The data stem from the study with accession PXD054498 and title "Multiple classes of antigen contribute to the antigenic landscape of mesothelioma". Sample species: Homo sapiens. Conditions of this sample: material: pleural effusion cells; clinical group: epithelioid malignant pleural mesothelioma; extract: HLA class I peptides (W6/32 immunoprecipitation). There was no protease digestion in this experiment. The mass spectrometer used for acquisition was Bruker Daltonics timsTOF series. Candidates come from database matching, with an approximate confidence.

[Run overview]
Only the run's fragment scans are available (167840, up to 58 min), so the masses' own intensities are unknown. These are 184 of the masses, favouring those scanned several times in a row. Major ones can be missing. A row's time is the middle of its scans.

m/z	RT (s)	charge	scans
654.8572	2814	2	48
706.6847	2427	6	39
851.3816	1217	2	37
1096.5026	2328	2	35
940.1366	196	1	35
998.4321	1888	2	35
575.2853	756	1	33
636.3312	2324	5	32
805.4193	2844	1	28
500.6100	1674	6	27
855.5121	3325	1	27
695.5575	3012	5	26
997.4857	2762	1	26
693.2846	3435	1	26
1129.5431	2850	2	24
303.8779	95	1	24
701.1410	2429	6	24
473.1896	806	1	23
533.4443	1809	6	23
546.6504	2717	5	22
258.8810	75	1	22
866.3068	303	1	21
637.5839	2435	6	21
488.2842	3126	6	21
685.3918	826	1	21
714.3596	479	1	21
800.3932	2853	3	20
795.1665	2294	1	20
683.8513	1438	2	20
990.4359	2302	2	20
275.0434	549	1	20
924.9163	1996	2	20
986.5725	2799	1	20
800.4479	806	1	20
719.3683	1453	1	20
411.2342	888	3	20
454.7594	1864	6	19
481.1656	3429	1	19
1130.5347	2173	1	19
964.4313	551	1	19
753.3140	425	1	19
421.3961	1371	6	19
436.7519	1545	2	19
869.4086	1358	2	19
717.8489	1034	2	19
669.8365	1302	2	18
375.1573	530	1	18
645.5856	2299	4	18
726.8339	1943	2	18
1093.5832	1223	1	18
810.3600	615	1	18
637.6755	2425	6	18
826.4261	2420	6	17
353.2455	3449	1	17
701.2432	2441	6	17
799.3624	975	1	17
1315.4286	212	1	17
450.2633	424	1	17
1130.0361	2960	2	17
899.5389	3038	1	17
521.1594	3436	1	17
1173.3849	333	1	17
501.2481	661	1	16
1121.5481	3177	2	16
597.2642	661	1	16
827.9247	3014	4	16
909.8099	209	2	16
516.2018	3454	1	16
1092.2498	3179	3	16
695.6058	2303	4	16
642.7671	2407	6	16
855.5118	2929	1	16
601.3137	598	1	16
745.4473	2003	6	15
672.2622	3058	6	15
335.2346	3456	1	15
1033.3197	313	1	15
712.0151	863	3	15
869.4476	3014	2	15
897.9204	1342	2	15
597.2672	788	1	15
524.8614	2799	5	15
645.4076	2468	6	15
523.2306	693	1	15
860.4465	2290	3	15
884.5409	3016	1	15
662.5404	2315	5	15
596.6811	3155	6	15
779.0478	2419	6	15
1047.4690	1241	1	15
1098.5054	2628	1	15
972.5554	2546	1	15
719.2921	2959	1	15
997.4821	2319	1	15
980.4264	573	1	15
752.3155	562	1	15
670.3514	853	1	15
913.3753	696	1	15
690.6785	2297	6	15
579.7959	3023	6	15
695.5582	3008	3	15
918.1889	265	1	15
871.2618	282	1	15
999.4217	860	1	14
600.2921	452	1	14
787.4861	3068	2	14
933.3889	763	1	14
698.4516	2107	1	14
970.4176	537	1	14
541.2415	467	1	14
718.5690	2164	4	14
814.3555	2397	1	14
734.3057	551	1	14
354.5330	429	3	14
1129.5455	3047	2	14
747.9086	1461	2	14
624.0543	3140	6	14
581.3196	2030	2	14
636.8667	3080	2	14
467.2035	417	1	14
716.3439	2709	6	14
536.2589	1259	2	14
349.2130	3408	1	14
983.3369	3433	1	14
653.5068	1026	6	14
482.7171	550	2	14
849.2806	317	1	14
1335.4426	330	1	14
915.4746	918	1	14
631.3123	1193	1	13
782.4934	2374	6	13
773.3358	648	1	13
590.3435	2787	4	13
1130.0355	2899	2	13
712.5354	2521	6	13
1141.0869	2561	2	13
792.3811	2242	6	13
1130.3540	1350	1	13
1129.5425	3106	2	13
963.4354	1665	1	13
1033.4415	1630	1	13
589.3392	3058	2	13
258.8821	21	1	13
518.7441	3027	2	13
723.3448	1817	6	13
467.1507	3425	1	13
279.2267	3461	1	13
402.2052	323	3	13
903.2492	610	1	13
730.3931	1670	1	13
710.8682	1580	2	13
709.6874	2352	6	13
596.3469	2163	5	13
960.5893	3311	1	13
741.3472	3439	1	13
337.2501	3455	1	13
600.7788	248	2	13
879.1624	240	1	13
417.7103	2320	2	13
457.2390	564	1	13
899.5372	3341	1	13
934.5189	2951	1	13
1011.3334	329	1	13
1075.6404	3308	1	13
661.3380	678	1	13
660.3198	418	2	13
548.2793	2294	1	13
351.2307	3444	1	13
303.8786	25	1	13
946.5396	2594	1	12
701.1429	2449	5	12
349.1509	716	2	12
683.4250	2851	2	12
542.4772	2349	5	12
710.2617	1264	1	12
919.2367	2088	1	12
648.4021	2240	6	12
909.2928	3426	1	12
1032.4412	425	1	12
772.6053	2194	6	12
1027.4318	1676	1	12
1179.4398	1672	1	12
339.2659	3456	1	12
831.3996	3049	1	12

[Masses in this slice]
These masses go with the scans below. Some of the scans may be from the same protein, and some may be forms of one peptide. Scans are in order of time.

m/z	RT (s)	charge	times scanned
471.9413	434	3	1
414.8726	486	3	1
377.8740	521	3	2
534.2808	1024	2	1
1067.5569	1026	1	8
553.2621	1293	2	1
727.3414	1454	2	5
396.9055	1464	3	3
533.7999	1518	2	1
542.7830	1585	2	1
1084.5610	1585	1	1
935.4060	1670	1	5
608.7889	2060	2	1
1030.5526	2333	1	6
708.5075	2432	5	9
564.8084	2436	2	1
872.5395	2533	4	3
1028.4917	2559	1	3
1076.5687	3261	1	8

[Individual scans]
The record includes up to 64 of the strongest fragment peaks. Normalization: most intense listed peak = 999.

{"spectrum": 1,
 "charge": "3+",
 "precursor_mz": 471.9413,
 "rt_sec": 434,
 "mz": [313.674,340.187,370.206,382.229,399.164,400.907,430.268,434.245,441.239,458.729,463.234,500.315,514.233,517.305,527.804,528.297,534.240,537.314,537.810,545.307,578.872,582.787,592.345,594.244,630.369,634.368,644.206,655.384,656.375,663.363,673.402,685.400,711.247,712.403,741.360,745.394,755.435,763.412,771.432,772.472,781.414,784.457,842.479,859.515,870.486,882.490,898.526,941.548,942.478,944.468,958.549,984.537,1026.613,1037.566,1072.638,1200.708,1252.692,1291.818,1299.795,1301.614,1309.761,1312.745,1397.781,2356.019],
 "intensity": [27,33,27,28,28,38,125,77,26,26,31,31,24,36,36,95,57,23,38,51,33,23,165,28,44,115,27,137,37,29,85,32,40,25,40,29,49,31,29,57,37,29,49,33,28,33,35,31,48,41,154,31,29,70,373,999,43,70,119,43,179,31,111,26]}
Best hit: NVKNVSVKDVRR, 0.99
Source protein: Elongation factor 1-alpha 1 (EEF1A1, P68104)
What each peak is: {"545.307": "y4+", "673.402": "y5+", "772.472": "y6+", "859.515": "y7+", "430.268": "y7++", "958.549": "y8+", "1072.638": "y9+", "1200.708": "y10+", "400.907": "y10+++", "1299.795": "y11+", "984.537": "b9+", "528.297": "y4-NH3+", "655.384": "y5-H2O+", "656.375": "y5-NH3+", "755.435": "y6-NH3+", "842.479": "y7-NH3+", "941.548": "y8-NH3+", "527.804": "y9-H2O++", "592.345": "y10-NH3++", "537.314": "b5-H2O+"}

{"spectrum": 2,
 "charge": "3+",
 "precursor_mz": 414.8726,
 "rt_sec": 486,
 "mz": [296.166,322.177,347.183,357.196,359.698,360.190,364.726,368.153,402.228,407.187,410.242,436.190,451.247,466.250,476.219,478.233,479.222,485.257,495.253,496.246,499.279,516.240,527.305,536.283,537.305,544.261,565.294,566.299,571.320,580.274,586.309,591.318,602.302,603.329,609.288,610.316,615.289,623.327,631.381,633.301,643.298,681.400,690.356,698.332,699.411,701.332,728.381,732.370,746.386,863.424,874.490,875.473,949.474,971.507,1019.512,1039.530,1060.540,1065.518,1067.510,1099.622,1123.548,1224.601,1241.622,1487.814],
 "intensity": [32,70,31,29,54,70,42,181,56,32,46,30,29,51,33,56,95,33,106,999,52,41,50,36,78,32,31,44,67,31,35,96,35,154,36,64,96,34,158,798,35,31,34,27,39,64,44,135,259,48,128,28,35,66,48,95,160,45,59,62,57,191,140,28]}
Best hit: [-17.0265]-QAADKIHSSFR, 0.99
Source protein: Plasminogen activator inhibitor 2 (SERPINB2, P05120)
What each peak is: {"322.177": "y2+", "496.246": "y4+", "633.301": "y5+", "746.386": "y6+", "874.490": "y7+", "495.253": "y8++", "1060.540": "y9+", "566.299": "y10++", "610.316": "b6+", "478.233": "y4-H2O+", "615.289": "y5-H2O+", "728.381": "y6-H2O+", "971.507": "y8-H2O+", "479.222": "b5-H2O+"}

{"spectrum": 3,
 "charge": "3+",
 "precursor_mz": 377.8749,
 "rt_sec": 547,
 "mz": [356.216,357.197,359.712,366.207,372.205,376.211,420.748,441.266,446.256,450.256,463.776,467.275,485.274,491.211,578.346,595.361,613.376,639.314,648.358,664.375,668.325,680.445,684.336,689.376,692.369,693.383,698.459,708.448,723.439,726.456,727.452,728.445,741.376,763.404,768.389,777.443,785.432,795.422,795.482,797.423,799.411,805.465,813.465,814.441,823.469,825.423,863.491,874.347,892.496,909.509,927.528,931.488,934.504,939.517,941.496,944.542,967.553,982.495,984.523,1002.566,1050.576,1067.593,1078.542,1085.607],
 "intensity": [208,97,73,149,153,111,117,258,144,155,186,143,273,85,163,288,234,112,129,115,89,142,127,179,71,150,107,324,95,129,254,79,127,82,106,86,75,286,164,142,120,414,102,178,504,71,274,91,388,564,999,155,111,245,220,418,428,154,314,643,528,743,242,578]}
Best hit: EARKKINSW, 0.99
Source protein: Plasminogen activator inhibitor 2 (SERPINB2, P05120)
What each peak is: {"1002.566": "y8+", "357.197": "b3+", "485.274": "b4+", "613.376": "b5+", "726.456": "b6+", "420.748": "b7++", "927.528": "b8+", "467.275": "b4-H2O+", "595.361": "b5-H2O+", "708.448": "b6-H2O+", "823.469": "b7-NH3+", "909.509": "b8-H2O+", "698.459": "a6+", "372.205": "precursor-NH3+++"}

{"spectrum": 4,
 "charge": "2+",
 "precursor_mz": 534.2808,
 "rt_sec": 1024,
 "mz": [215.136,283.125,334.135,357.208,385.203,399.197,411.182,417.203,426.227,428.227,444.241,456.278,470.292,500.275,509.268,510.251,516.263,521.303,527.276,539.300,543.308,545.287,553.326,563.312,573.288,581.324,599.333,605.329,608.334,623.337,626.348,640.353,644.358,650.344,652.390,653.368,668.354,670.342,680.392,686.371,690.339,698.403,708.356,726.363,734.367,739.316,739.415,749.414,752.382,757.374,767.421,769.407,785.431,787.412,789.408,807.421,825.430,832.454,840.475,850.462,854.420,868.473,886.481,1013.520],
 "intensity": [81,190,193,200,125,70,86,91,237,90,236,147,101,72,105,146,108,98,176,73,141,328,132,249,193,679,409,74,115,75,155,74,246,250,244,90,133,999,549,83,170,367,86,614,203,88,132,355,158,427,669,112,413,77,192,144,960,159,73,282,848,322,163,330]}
Best hit: EIVKEVSTY, 0.99
Source protein: Elongation factor 1-alpha 1 (EEF1A1, P68104) (or a close relative)
What each peak is: {"283.125": "y2+", "726.363": "y6+", "825.430": "y7+", "470.292": "b4+", "599.333": "b5+", "698.403": "b6+", "785.431": "b7+", "886.481": "b8+", "708.356": "y6-H2O+", "807.421": "y7-H2O+", "581.324": "b5-H2O+", "680.392": "b6-H2O+", "767.421": "b7-H2O+", "868.473": "b8-H2O+", "215.136": "a2+", "357.208": "internal-VKE", "444.241": "internal-KEVS", "456.278": "internal-VKEV"}
Likely also present: DVPSPFNHR, charge 2, m/z 534.76; its peaks: y4+ 573.288, y5+ 670.342, y6+ 757.374, y7+ 854.420

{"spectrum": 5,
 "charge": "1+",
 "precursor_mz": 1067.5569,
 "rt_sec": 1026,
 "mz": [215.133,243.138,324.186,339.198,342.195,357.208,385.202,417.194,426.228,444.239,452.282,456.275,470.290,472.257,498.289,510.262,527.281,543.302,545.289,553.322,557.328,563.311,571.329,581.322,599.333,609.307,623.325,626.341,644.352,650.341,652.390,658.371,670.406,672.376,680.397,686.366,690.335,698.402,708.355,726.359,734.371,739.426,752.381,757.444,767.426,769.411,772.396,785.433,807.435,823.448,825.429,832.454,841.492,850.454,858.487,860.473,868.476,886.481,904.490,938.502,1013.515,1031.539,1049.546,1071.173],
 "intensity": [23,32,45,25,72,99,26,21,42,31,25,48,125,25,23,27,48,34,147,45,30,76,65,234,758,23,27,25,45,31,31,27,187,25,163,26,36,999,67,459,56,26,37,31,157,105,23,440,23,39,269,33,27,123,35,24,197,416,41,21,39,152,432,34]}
The same neutral mass as scan 4, in a different charge state and at about the same time. Shared peaks include that scan's b4+, b5+, b6+, b7+, b8+, y6+ and y7+.
Best hit: EIVKEVSTY, 0.99
Source protein: Elongation factor 1-alpha 1 (EEF1A1, P68104) (or a close relative)
What each peak is: {"726.359": "y6+", "825.429": "y7+", "938.502": "y8+", "342.195": "b3+", "470.290": "b4+", "599.333": "b5+", "698.402": "b6+", "785.433": "b7+", "886.481": "b8+", "708.355": "y6-H2O+", "452.282": "b4-H2O+", "581.322": "b5-H2O+", "680.397": "b6-H2O+", "767.426": "b7-H2O+", "868.476": "b8-H2O+", "215.133": "a2+", "670.406": "a6+", "757.444": "a7+", "858.487": "a8+", "1049.546": "precursor-H2O+", "339.198": "internal-VKE-H2O", "357.208": "internal-VKE", "417.194": "internal-EVST", "444.239": "internal-KEVS", "456.275": "internal-VKEV"}

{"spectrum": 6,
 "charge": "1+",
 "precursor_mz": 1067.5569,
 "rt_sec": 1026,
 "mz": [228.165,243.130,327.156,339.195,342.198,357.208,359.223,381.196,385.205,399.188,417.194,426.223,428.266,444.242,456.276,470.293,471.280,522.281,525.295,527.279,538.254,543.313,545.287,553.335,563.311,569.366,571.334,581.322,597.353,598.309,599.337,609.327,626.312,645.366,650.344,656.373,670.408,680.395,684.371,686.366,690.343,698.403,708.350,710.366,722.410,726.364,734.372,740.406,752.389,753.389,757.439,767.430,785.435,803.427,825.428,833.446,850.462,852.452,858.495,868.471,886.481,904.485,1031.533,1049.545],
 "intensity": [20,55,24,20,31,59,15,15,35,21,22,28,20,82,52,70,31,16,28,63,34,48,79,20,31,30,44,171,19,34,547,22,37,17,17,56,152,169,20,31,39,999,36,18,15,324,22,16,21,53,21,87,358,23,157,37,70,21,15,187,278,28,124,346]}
The same precursor as scan 5 and at about the same time. Recurring here: scan 5's b3+, b4+, b5+, b6+, b7+, b8+, y6+ and y7+.
Best hit: EIVKEVSTY, 0.99
Source protein: Elongation factor 1-alpha 1 (EEF1A1, P68104) (or a close relative)
What each peak is: {"726.364": "y6+", "825.428": "y7+", "243.130": "b2+", "342.198": "b3+", "470.293": "b4+", "599.337": "b5+", "698.403": "b6+", "785.435": "b7+", "886.481": "b8+", "708.350": "y6-H2O+", "581.322": "b5-H2O+", "680.395": "b6-H2O+", "767.430": "b7-H2O+", "868.471": "b8-H2O+", "571.334": "a5+", "670.408": "a6+", "757.439": "a7+", "858.495": "a8+", "1049.545": "precursor-H2O+", "228.165": "internal-VK", "339.195": "internal-VKE-H2O", "357.208": "internal-VKE", "417.194": "internal-EVST", "444.242": "internal-KEVS", "456.276": "internal-VKEV"}

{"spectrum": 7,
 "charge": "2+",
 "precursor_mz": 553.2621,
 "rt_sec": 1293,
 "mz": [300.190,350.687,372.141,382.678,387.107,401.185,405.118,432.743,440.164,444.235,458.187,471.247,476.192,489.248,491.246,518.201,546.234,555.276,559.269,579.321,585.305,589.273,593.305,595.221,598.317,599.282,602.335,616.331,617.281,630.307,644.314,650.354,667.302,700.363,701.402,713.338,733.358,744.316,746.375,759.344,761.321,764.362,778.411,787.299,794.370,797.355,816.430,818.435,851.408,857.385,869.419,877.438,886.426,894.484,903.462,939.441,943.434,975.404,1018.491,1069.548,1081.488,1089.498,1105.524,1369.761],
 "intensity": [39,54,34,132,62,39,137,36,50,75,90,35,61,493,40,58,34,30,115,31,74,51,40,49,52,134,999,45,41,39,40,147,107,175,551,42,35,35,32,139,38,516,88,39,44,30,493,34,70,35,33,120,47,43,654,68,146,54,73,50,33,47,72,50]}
Best hit: SDSDVLWQR, 0.99
Source protein: Myelin regulatory factor (MYRF, Q9Y2G1)
What each peak is: {"489.248": "y3+", "602.335": "y4+", "701.402": "y5+", "816.430": "y6+", "903.462": "y7+", "1018.491": "y8+", "405.118": "b4+", "617.281": "b6+", "471.247": "y3-H2O+", "585.305": "y4-NH3+", "886.426": "y7-NH3+", "387.107": "b4-H2O+", "589.273": "a6+", "1105.524": "precursor+"}

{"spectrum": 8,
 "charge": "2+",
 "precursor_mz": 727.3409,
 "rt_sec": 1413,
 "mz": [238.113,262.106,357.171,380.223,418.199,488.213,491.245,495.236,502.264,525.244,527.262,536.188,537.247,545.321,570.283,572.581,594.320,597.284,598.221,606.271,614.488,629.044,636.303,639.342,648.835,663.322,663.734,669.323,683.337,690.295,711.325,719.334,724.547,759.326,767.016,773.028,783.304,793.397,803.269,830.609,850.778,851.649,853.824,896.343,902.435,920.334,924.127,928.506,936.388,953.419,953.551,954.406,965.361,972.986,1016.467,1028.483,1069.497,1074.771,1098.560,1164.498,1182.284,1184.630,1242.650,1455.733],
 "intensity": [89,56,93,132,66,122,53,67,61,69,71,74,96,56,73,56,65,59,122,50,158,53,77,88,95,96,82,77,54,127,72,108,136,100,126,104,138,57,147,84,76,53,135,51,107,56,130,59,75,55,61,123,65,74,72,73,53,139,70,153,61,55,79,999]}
Best hit: no peptide assigned

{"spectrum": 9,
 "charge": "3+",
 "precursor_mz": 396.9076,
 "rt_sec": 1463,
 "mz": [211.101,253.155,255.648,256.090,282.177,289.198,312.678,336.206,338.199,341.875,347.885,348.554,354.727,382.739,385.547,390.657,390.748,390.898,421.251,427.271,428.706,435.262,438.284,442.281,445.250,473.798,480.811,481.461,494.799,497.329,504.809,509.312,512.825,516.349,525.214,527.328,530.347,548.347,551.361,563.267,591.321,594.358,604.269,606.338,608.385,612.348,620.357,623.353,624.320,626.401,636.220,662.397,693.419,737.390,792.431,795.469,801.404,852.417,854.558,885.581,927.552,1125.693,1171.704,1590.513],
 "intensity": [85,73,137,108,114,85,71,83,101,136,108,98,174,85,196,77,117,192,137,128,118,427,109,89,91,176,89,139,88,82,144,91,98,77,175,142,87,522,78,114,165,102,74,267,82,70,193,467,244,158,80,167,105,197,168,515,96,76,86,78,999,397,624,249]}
Best hit: EIRKNILRF, 0.99
Source protein: CMP-N-acetylneuraminate-poly-alpha-2,8-sialyltransferase (ST8SIA4, Q92187)
What each peak is: {"435.262": "y3+", "548.347": "y4+", "662.397": "y5+", "473.798": "y7++", "530.347": "y8++", "527.328": "b4+", "509.312": "b4-H2O+", "255.648": "b4-NH3++", "623.353": "b5-H2O+", "312.678": "b5-NH3++", "390.898": "precursor-H2O+++"}

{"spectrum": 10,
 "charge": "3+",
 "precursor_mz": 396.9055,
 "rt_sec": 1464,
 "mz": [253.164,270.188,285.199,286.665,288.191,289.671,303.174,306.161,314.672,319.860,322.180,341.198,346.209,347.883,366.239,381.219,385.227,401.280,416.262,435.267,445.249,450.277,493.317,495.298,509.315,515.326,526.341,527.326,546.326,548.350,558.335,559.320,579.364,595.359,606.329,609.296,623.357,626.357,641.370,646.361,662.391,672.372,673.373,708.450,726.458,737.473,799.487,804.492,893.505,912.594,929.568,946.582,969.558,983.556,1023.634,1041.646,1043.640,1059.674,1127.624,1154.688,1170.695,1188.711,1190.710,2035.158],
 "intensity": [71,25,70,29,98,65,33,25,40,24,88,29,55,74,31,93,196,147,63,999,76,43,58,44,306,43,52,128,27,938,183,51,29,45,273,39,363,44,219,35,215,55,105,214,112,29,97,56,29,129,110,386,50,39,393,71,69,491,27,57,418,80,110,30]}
Same precursor as scan 9 and at about the same time. Shared peaks include scan 9's b4+, y3+, y4+ and y5+.
Best hit: EIRKNILRF, 0.99
Source protein: CMP-N-acetylneuraminate-poly-alpha-2,8-sialyltransferase (ST8SIA4, Q92187)
What each peak is: {"322.180": "y2+", "435.267": "y3+", "548.350": "y4+", "662.391": "y5+", "946.582": "y7+", "1059.674": "y8+", "527.326": "b4+", "641.370": "b5+", "1023.634": "b8+", "929.568": "y7-NH3+", "381.219": "b3-H2O+", "509.315": "b4-H2O+", "623.357": "b5-H2O+", "1188.711": "precursor+", "270.188": "internal-IR", "285.199": "internal-RK"}

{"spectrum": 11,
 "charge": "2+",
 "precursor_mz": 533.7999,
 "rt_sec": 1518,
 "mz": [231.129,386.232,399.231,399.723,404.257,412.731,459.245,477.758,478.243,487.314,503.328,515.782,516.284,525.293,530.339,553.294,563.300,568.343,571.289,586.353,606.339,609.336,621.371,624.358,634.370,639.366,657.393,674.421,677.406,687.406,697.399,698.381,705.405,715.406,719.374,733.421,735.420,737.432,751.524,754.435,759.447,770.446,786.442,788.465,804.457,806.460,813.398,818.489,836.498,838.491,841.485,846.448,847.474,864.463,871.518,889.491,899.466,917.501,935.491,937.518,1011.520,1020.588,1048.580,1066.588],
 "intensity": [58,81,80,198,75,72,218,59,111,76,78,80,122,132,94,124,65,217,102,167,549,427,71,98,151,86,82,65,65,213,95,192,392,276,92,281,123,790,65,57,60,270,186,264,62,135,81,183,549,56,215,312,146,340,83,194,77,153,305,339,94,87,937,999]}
Best hit: ETVKKFMAL, 0.99
Source protein: Tyrosine-protein kinase Fer (FER, P16591)
What each peak is: {"609.336": "y5+", "737.432": "y6+", "836.498": "y7+", "586.353": "b5+", "733.421": "b6+", "864.463": "b7+", "935.491": "b8+", "568.343": "b5-H2O+", "715.406": "b6-H2O+", "846.448": "b7-H2O+", "917.501": "b8-H2O+", "459.245": "b8-H2O++", "525.293": "precursor-NH3++", "1066.588": "precursor+", "404.257": "internal-KKF", "478.243": "internal-KFMA", "503.328": "internal-VKKF"}

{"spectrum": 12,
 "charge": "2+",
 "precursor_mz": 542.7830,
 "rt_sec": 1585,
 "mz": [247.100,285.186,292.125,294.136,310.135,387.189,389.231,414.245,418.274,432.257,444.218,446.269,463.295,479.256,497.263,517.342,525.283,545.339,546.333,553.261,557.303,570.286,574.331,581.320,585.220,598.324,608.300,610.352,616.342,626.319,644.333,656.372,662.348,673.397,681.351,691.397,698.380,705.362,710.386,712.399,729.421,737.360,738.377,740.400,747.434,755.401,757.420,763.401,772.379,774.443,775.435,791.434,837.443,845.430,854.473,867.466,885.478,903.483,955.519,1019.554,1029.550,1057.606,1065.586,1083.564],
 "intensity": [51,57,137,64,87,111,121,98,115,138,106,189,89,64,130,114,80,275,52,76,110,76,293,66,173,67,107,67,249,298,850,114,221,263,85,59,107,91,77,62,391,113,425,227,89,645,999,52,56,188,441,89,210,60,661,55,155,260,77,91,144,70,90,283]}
Best hit: ETVGKFIQY, 0.99
Source protein: Glycerol-3-phosphate acyltransferase 1, mitochondrial (GPAM, Q9HCL2)
What each peak is: {"310.135": "y2+", "570.286": "y4+", "698.380": "y5+", "755.401": "y6+", "854.473": "y7+", "955.519": "y8+", "387.189": "b4+", "662.348": "b6+", "775.435": "b7+", "903.483": "b8+", "292.125": "y2-H2O+", "553.261": "y4-NH3+", "681.351": "y5-NH3+", "738.377": "y6-NH3+", "837.443": "y7-NH3+", "497.263": "b5-H2O+", "644.333": "b6-H2O+", "757.420": "b7-H2O+", "885.478": "b8-H2O+", "747.434": "a7+", "285.186": "internal-VGK", "432.257": "internal-VGKF", "446.269": "internal-GKFI"}

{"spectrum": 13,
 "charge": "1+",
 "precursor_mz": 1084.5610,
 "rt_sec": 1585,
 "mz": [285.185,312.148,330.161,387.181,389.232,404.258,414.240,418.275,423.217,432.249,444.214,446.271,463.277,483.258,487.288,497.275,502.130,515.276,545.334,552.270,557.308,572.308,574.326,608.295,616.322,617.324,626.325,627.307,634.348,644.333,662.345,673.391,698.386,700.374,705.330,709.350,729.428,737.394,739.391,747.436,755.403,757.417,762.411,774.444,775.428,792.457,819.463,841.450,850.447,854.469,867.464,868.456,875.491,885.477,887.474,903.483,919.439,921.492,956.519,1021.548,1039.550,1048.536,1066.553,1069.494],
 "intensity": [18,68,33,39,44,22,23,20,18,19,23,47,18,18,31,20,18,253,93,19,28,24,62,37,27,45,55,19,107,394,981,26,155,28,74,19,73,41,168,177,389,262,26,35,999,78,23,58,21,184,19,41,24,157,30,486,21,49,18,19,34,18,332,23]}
The same neutral mass as scan 12, at another charge and at about the same time. The peaks in common include scan 12's b4+, b6+, b7+, b8+, y5+, y6+ and y7+.
Best hit: ETVGKFIQY, 0.99
Source protein: Glycerol-3-phosphate acyltransferase 1, mitochondrial (GPAM, Q9HCL2)
What each peak is: {"423.217": "y3+", "698.386": "y5+", "755.403": "y6+", "854.469": "y7+", "330.161": "b3+", "387.181": "b4+", "515.276": "b5+", "662.345": "b6+", "775.428": "b7+", "903.483": "b8+", "552.270": "y4-H2O+", "497.275": "b5-H2O+", "644.333": "b6-H2O+", "757.417": "b7-H2O+", "885.477": "b8-H2O+", "487.288": "a5+", "634.348": "a6+", "747.436": "a7+", "875.491": "a8+", "1066.553": "precursor-H2O+", "285.185": "internal-VGK", "432.249": "internal-VGKF", "446.271": "internal-GKFI"}

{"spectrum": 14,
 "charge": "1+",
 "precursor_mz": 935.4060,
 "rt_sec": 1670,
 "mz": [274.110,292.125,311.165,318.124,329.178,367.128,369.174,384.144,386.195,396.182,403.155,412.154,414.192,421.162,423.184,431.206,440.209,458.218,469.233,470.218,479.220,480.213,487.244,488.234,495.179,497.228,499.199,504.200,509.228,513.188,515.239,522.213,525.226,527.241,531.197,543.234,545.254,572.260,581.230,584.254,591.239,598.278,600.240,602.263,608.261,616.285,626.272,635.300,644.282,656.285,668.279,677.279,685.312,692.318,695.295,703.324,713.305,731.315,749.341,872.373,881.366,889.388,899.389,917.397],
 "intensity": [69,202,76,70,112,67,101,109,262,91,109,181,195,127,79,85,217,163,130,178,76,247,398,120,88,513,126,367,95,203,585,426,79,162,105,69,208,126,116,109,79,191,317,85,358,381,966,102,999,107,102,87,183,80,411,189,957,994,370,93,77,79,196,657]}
Best hit: GEGGLTESW, 0.99
Source protein: Exosome complex component MTR3 (EXOSC6, Q5RKV6)
What each peak is: {"292.125": "y2+", "421.162": "y3+", "522.213": "y4+", "635.300": "y5+", "692.318": "y6+", "749.341": "y7+", "414.192": "b5+", "515.239": "b6+", "644.282": "b7+", "731.315": "b8+", "403.155": "y3-H2O+", "504.200": "y4-H2O+", "396.182": "b5-H2O+", "497.228": "b6-H2O+", "626.272": "b7-H2O+", "713.305": "b8-H2O+", "386.195": "a5+", "487.244": "a6+", "616.285": "a7+", "703.324": "a8+", "917.397": "precursor-H2O+", "318.124": "internal-TES", "329.178": "internal-GGLT", "431.206": "internal-LTES"}

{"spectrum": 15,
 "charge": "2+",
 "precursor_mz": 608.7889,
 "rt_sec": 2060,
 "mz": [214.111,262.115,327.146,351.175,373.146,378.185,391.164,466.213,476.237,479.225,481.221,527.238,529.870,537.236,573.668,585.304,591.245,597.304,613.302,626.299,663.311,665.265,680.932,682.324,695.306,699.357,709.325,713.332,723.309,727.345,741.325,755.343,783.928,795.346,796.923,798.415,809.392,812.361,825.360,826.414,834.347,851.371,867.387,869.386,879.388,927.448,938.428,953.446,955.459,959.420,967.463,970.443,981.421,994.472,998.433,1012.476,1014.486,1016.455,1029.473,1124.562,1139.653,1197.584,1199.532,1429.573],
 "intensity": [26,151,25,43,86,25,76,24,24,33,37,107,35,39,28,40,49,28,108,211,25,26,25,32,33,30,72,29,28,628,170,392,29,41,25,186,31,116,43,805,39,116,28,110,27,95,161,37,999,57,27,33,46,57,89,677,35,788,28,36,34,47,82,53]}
Best hit: SIFQHNVEGW, 0.99
Source protein: CMP-N-acetylneuraminate-poly-alpha-2,8-sialyltransferase (ST8SIA4, Q92187)
What each peak is: {"262.115": "y2+", "391.164": "y3+", "741.325": "y6+", "869.386": "y7+", "1016.455": "y8+", "476.237": "b4+", "613.302": "b5+", "727.345": "b6+", "826.414": "b7+", "955.459": "b8+", "1012.476": "b9+", "373.146": "y3-H2O+", "723.309": "y6-H2O+", "851.371": "y7-H2O+", "998.433": "y8-H2O+", "709.325": "b6-H2O+", "809.392": "b7-NH3+", "938.428": "b8-NH3+", "994.472": "b9-H2O+", "585.304": "a5+", "699.357": "a6+", "798.415": "a7+", "927.448": "a8+", "351.175": "internal-HNV", "479.225": "internal-QHNV", "527.238": "internal-FQHN"}

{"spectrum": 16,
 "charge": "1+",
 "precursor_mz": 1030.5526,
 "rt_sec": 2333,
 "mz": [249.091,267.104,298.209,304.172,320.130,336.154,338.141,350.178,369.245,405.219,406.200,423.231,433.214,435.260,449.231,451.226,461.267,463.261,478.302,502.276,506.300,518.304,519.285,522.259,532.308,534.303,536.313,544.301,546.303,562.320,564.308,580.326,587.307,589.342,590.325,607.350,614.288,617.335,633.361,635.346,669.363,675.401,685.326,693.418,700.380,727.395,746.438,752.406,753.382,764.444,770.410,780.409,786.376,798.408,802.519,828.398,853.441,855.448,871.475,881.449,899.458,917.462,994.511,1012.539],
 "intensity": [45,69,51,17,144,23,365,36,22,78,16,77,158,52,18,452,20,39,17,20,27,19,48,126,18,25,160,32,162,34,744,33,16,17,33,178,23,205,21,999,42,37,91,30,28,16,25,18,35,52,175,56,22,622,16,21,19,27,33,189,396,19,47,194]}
Best hit: EHALLAYTL, 0.99
Source protein: Elongation factor 1-alpha 1 (EEF1A1, P68104) (or a close relative)
What each peak is: {"580.326": "y5+", "693.418": "y6+", "764.444": "y7+", "267.104": "b2+", "338.141": "b3+", "451.226": "b4+", "564.308": "b5+", "635.346": "b6+", "798.408": "b7+", "899.458": "b8+", "449.231": "y4-H2O+", "562.320": "y5-H2O+", "675.401": "y6-H2O+", "746.438": "y7-H2O+", "433.214": "b4-H2O+", "546.303": "b5-H2O+", "617.335": "b6-H2O+", "780.409": "b7-H2O+", "881.449": "b8-H2O+", "423.231": "a4+", "536.313": "a5+", "607.350": "a6+", "770.410": "a7+", "1012.539": "precursor-H2O+", "298.209": "internal-ALL", "336.154": "internal-AYT", "369.245": "internal-ALLA", "435.260": "internal-HALL", "461.267": "internal-LLAY"}

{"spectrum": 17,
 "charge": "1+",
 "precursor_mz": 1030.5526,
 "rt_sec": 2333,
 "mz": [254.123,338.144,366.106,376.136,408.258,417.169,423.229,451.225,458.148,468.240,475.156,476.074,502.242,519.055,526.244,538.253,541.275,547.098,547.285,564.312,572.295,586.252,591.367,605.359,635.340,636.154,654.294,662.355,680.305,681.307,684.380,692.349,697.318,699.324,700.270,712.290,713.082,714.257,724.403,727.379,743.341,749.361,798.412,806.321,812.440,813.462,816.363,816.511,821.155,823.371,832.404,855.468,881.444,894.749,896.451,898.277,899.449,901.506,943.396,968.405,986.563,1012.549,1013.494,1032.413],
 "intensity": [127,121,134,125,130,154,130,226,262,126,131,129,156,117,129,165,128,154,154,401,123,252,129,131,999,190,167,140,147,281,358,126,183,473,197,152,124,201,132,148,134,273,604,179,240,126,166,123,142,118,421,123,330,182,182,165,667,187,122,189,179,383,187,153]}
The same precursor as scan 16 and at about the same time. Recurring here: that scan's b3+, b4+, b5+, b6+, b7+ and b8+.
Best hit: EHALLAYTL, 0.99
Source protein: Elongation factor 1-alpha 1 (EEF1A1, P68104) (or a close relative)
What each peak is: {"901.506": "y8+", "338.144": "b3+", "451.225": "b4+", "564.312": "b5+", "635.340": "b6+", "798.412": "b7+", "899.449": "b8+", "881.444": "b8-H2O+", "423.229": "a4+", "1012.549": "precursor-H2O+", "1013.494": "precursor-NH3+"}

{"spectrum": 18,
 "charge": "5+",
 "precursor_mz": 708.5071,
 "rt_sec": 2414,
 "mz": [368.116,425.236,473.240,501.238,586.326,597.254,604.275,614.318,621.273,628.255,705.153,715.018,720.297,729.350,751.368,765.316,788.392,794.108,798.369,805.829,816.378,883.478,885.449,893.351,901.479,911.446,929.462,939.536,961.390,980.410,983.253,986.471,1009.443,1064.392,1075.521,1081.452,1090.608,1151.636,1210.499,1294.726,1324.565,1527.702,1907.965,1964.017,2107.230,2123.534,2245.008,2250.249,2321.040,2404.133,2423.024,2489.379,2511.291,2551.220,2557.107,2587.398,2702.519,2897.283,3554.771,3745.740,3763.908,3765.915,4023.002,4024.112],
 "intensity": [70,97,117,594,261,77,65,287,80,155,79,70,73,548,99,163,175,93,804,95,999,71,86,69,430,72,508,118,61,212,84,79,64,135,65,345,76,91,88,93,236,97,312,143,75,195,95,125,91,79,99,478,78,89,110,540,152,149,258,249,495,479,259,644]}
Best hit: none found

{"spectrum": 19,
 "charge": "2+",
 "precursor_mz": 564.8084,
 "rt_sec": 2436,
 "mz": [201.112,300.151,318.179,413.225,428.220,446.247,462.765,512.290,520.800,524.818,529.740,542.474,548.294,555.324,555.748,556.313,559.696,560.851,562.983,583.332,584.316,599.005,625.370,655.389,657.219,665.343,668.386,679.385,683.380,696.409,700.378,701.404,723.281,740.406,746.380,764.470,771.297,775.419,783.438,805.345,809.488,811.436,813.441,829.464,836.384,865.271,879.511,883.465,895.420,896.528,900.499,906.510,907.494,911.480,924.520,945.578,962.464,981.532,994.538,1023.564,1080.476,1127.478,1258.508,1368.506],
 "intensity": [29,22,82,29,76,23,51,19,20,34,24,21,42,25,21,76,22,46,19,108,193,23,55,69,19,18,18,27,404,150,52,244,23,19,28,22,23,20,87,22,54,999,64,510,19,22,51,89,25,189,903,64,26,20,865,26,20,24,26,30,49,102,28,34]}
Best hit: DLAQRVQLW, 0.99
Source protein: BLOC-3 complex member HPS1 (HPS1, Q92902)
What each peak is: {"318.179": "y2+", "701.404": "y5+", "829.464": "y6+", "900.499": "y7+", "300.151": "b3+", "584.316": "b5+", "683.380": "b6+", "811.436": "b7+", "924.520": "b8+", "462.765": "b8++", "428.220": "y3-H2O+", "883.465": "y7-NH3+", "906.510": "b8-H2O+", "907.494": "b8-NH3+", "556.313": "a5+", "655.389": "a6+", "783.438": "a7+", "896.528": "a8+", "512.290": "internal-QRVQ"}

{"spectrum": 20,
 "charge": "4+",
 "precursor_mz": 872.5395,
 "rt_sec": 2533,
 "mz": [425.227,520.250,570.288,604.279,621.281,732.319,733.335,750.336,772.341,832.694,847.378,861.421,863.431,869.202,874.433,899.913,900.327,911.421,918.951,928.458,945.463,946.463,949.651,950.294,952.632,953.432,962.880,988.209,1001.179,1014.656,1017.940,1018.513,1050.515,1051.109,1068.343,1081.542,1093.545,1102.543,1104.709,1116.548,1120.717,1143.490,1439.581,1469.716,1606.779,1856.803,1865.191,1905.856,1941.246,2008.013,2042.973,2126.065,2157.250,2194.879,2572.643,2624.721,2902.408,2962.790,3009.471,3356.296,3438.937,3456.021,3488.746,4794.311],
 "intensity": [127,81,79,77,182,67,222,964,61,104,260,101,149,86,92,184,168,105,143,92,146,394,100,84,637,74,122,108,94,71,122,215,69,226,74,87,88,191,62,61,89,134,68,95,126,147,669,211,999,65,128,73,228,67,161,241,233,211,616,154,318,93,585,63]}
Best hit: no confident match

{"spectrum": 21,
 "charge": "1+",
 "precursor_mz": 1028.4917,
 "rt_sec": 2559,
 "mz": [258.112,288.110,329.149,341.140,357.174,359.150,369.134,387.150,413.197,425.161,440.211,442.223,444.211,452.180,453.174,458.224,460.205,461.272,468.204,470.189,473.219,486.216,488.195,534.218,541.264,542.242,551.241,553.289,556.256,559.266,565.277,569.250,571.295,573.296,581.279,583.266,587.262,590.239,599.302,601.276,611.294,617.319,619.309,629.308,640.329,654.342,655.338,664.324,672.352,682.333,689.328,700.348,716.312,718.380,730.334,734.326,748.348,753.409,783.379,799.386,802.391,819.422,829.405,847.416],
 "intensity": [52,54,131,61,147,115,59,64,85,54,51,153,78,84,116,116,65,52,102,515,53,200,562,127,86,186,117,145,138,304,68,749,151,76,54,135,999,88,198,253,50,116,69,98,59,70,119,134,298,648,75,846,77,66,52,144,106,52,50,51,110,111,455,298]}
Best hit: TEGAEVLFY, 0.99
Source protein: BLOC-3 complex member HPS1 (HPS1, Q92902)
What each peak is: {"329.149": "y2+", "442.223": "y3+", "288.110": "b3+", "359.150": "b4+", "488.195": "b5+", "587.262": "b6+", "700.348": "b7+", "847.416": "b8+", "341.140": "b4-H2O+", "470.189": "b5-H2O+", "569.250": "b6-H2O+", "682.333": "b7-H2O+", "829.405": "b8-H2O+", "460.205": "a5+", "559.266": "a6+", "672.352": "a7+", "819.422": "a8+", "357.174": "internal-GAEV", "387.150": "internal-EGAE"}

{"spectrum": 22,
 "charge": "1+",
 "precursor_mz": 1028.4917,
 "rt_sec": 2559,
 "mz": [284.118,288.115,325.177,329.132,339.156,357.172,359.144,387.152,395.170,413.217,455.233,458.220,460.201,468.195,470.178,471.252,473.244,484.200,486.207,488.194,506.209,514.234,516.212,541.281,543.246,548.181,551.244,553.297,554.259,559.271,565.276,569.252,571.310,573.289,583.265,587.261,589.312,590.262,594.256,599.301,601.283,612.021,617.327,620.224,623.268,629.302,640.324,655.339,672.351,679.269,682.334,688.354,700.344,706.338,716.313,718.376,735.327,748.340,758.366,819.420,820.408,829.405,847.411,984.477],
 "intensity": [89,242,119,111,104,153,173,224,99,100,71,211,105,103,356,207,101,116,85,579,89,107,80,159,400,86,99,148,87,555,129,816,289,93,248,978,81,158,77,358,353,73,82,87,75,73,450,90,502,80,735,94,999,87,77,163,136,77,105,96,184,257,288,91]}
Same precursor as scan 21 and at about the same time. Recurring here: scan 21's b3+, b5+, b6+, b7+ and b8+.
Best hit: TEGAEVLFY, 0.99
Source protein: BLOC-3 complex member HPS1 (HPS1, Q92902)
What each peak is: {"288.115": "b3+", "488.194": "b5+", "587.261": "b6+", "700.344": "b7+", "847.411": "b8+", "470.178": "b5-H2O+", "569.252": "b6-H2O+", "682.334": "b7-H2O+", "829.405": "b8-H2O+", "460.201": "a5+", "559.271": "a6+", "672.351": "a7+", "819.420": "a8+", "357.172": "internal-GAEV", "387.152": "internal-EGAE"}

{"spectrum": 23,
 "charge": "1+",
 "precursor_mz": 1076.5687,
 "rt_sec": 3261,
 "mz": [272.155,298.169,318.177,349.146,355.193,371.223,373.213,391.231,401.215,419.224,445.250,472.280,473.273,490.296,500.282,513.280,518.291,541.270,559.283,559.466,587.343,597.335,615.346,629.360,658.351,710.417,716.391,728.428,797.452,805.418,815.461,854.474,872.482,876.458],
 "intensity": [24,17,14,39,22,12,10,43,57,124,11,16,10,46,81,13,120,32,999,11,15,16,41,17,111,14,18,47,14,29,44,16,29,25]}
Best hit: TVAFVPISGW, 0.99
Source protein: Elongation factor 1-alpha 1 (EEF1A1, P68104) (or a close relative)
What each peak is: {"349.146": "y3+", "559.283": "y5+", "658.351": "y6+", "805.418": "y7+", "876.458": "y8+", "272.155": "b3+", "419.224": "b4+", "518.291": "b5+", "615.346": "b6+", "728.428": "b7+", "815.461": "b8+", "872.482": "b9+", "541.270": "y5-H2O+", "500.282": "b5-H2O+", "597.335": "b6-H2O+", "710.417": "b7-H2O+", "797.452": "b8-H2O+", "854.474": "b9-H2O+", "391.231": "a4+", "490.296": "a5+", "587.343": "a6+", "298.169": "internal-PIS", "318.177": "internal-VAF", "355.193": "internal-PISG"}

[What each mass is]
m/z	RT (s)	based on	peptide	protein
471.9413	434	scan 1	NVKNVSVKDVRR	EEF1A1
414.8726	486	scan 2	[-17.0265]-QAADKIHSSFR	SERPINB2
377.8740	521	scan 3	EARKKINSW	SERPINB2
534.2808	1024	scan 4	EIVKEVSTY	EEF1A1 (or a close relative)
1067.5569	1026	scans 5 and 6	EIVKEVSTY	EEF1A1 (or a close relative)
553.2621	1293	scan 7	SDSDVLWQR	MYRF
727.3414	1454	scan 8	unlabelled	-
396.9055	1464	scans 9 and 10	EIRKNILRF	ST8SIA4
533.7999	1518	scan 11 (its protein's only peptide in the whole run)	ETVKKFMAL	FER (rests on one peptide)
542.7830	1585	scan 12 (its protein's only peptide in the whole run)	ETVGKFIQY	GPAM (rests on one peptide)
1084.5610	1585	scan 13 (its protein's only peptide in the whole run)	ETVGKFIQY	GPAM (rests on one peptide)
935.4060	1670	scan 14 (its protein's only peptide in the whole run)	GEGGLTESW	EXOSC6 (rests on one peptide)
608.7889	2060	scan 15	SIFQHNVEGW	ST8SIA4
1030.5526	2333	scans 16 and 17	EHALLAYTL	EEF1A1 (or a close relative)
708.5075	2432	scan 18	unlabelled	-
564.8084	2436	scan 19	DLAQRVQLW	HPS1
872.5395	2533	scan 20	unlabelled	-
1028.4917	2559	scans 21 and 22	TEGAEVLFY	HPS1
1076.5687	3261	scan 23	TVAFVPISGW	EEF1A1 (or a close relative)

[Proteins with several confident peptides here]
- Scans 1, 4, 5, 6, 16, 17 and 23: 4 peptides of Elongation factor 1-alpha 1 (EEF1A1, P68104). These scans cover residues 135-143, 169-177, 187-196 and 311-322 of its 462 residues. 3 of the peptides could also come from a close relative.
- Scans 2 and 3: 2 peptides of Plasminogen activator inhibitor 2 (SERPINB2, P05120). These scans cover residues 98-108 and 164-172 of its 415 residues.
- Scans 9, 10 and 15: 2 peptides of CMP-N-acetylneuraminate-poly-alpha-2,8-sialyltransferase (ST8SIA4, Q92187). These scans cover residues 62-71 and 80-88 of its 359 residues.
- Scans 19, 21 and 22: 2 peptides of BLOC-3 complex member HPS1 (HPS1, Q92902). These scans cover residues 8-16 and 138-146 of its 700 residues.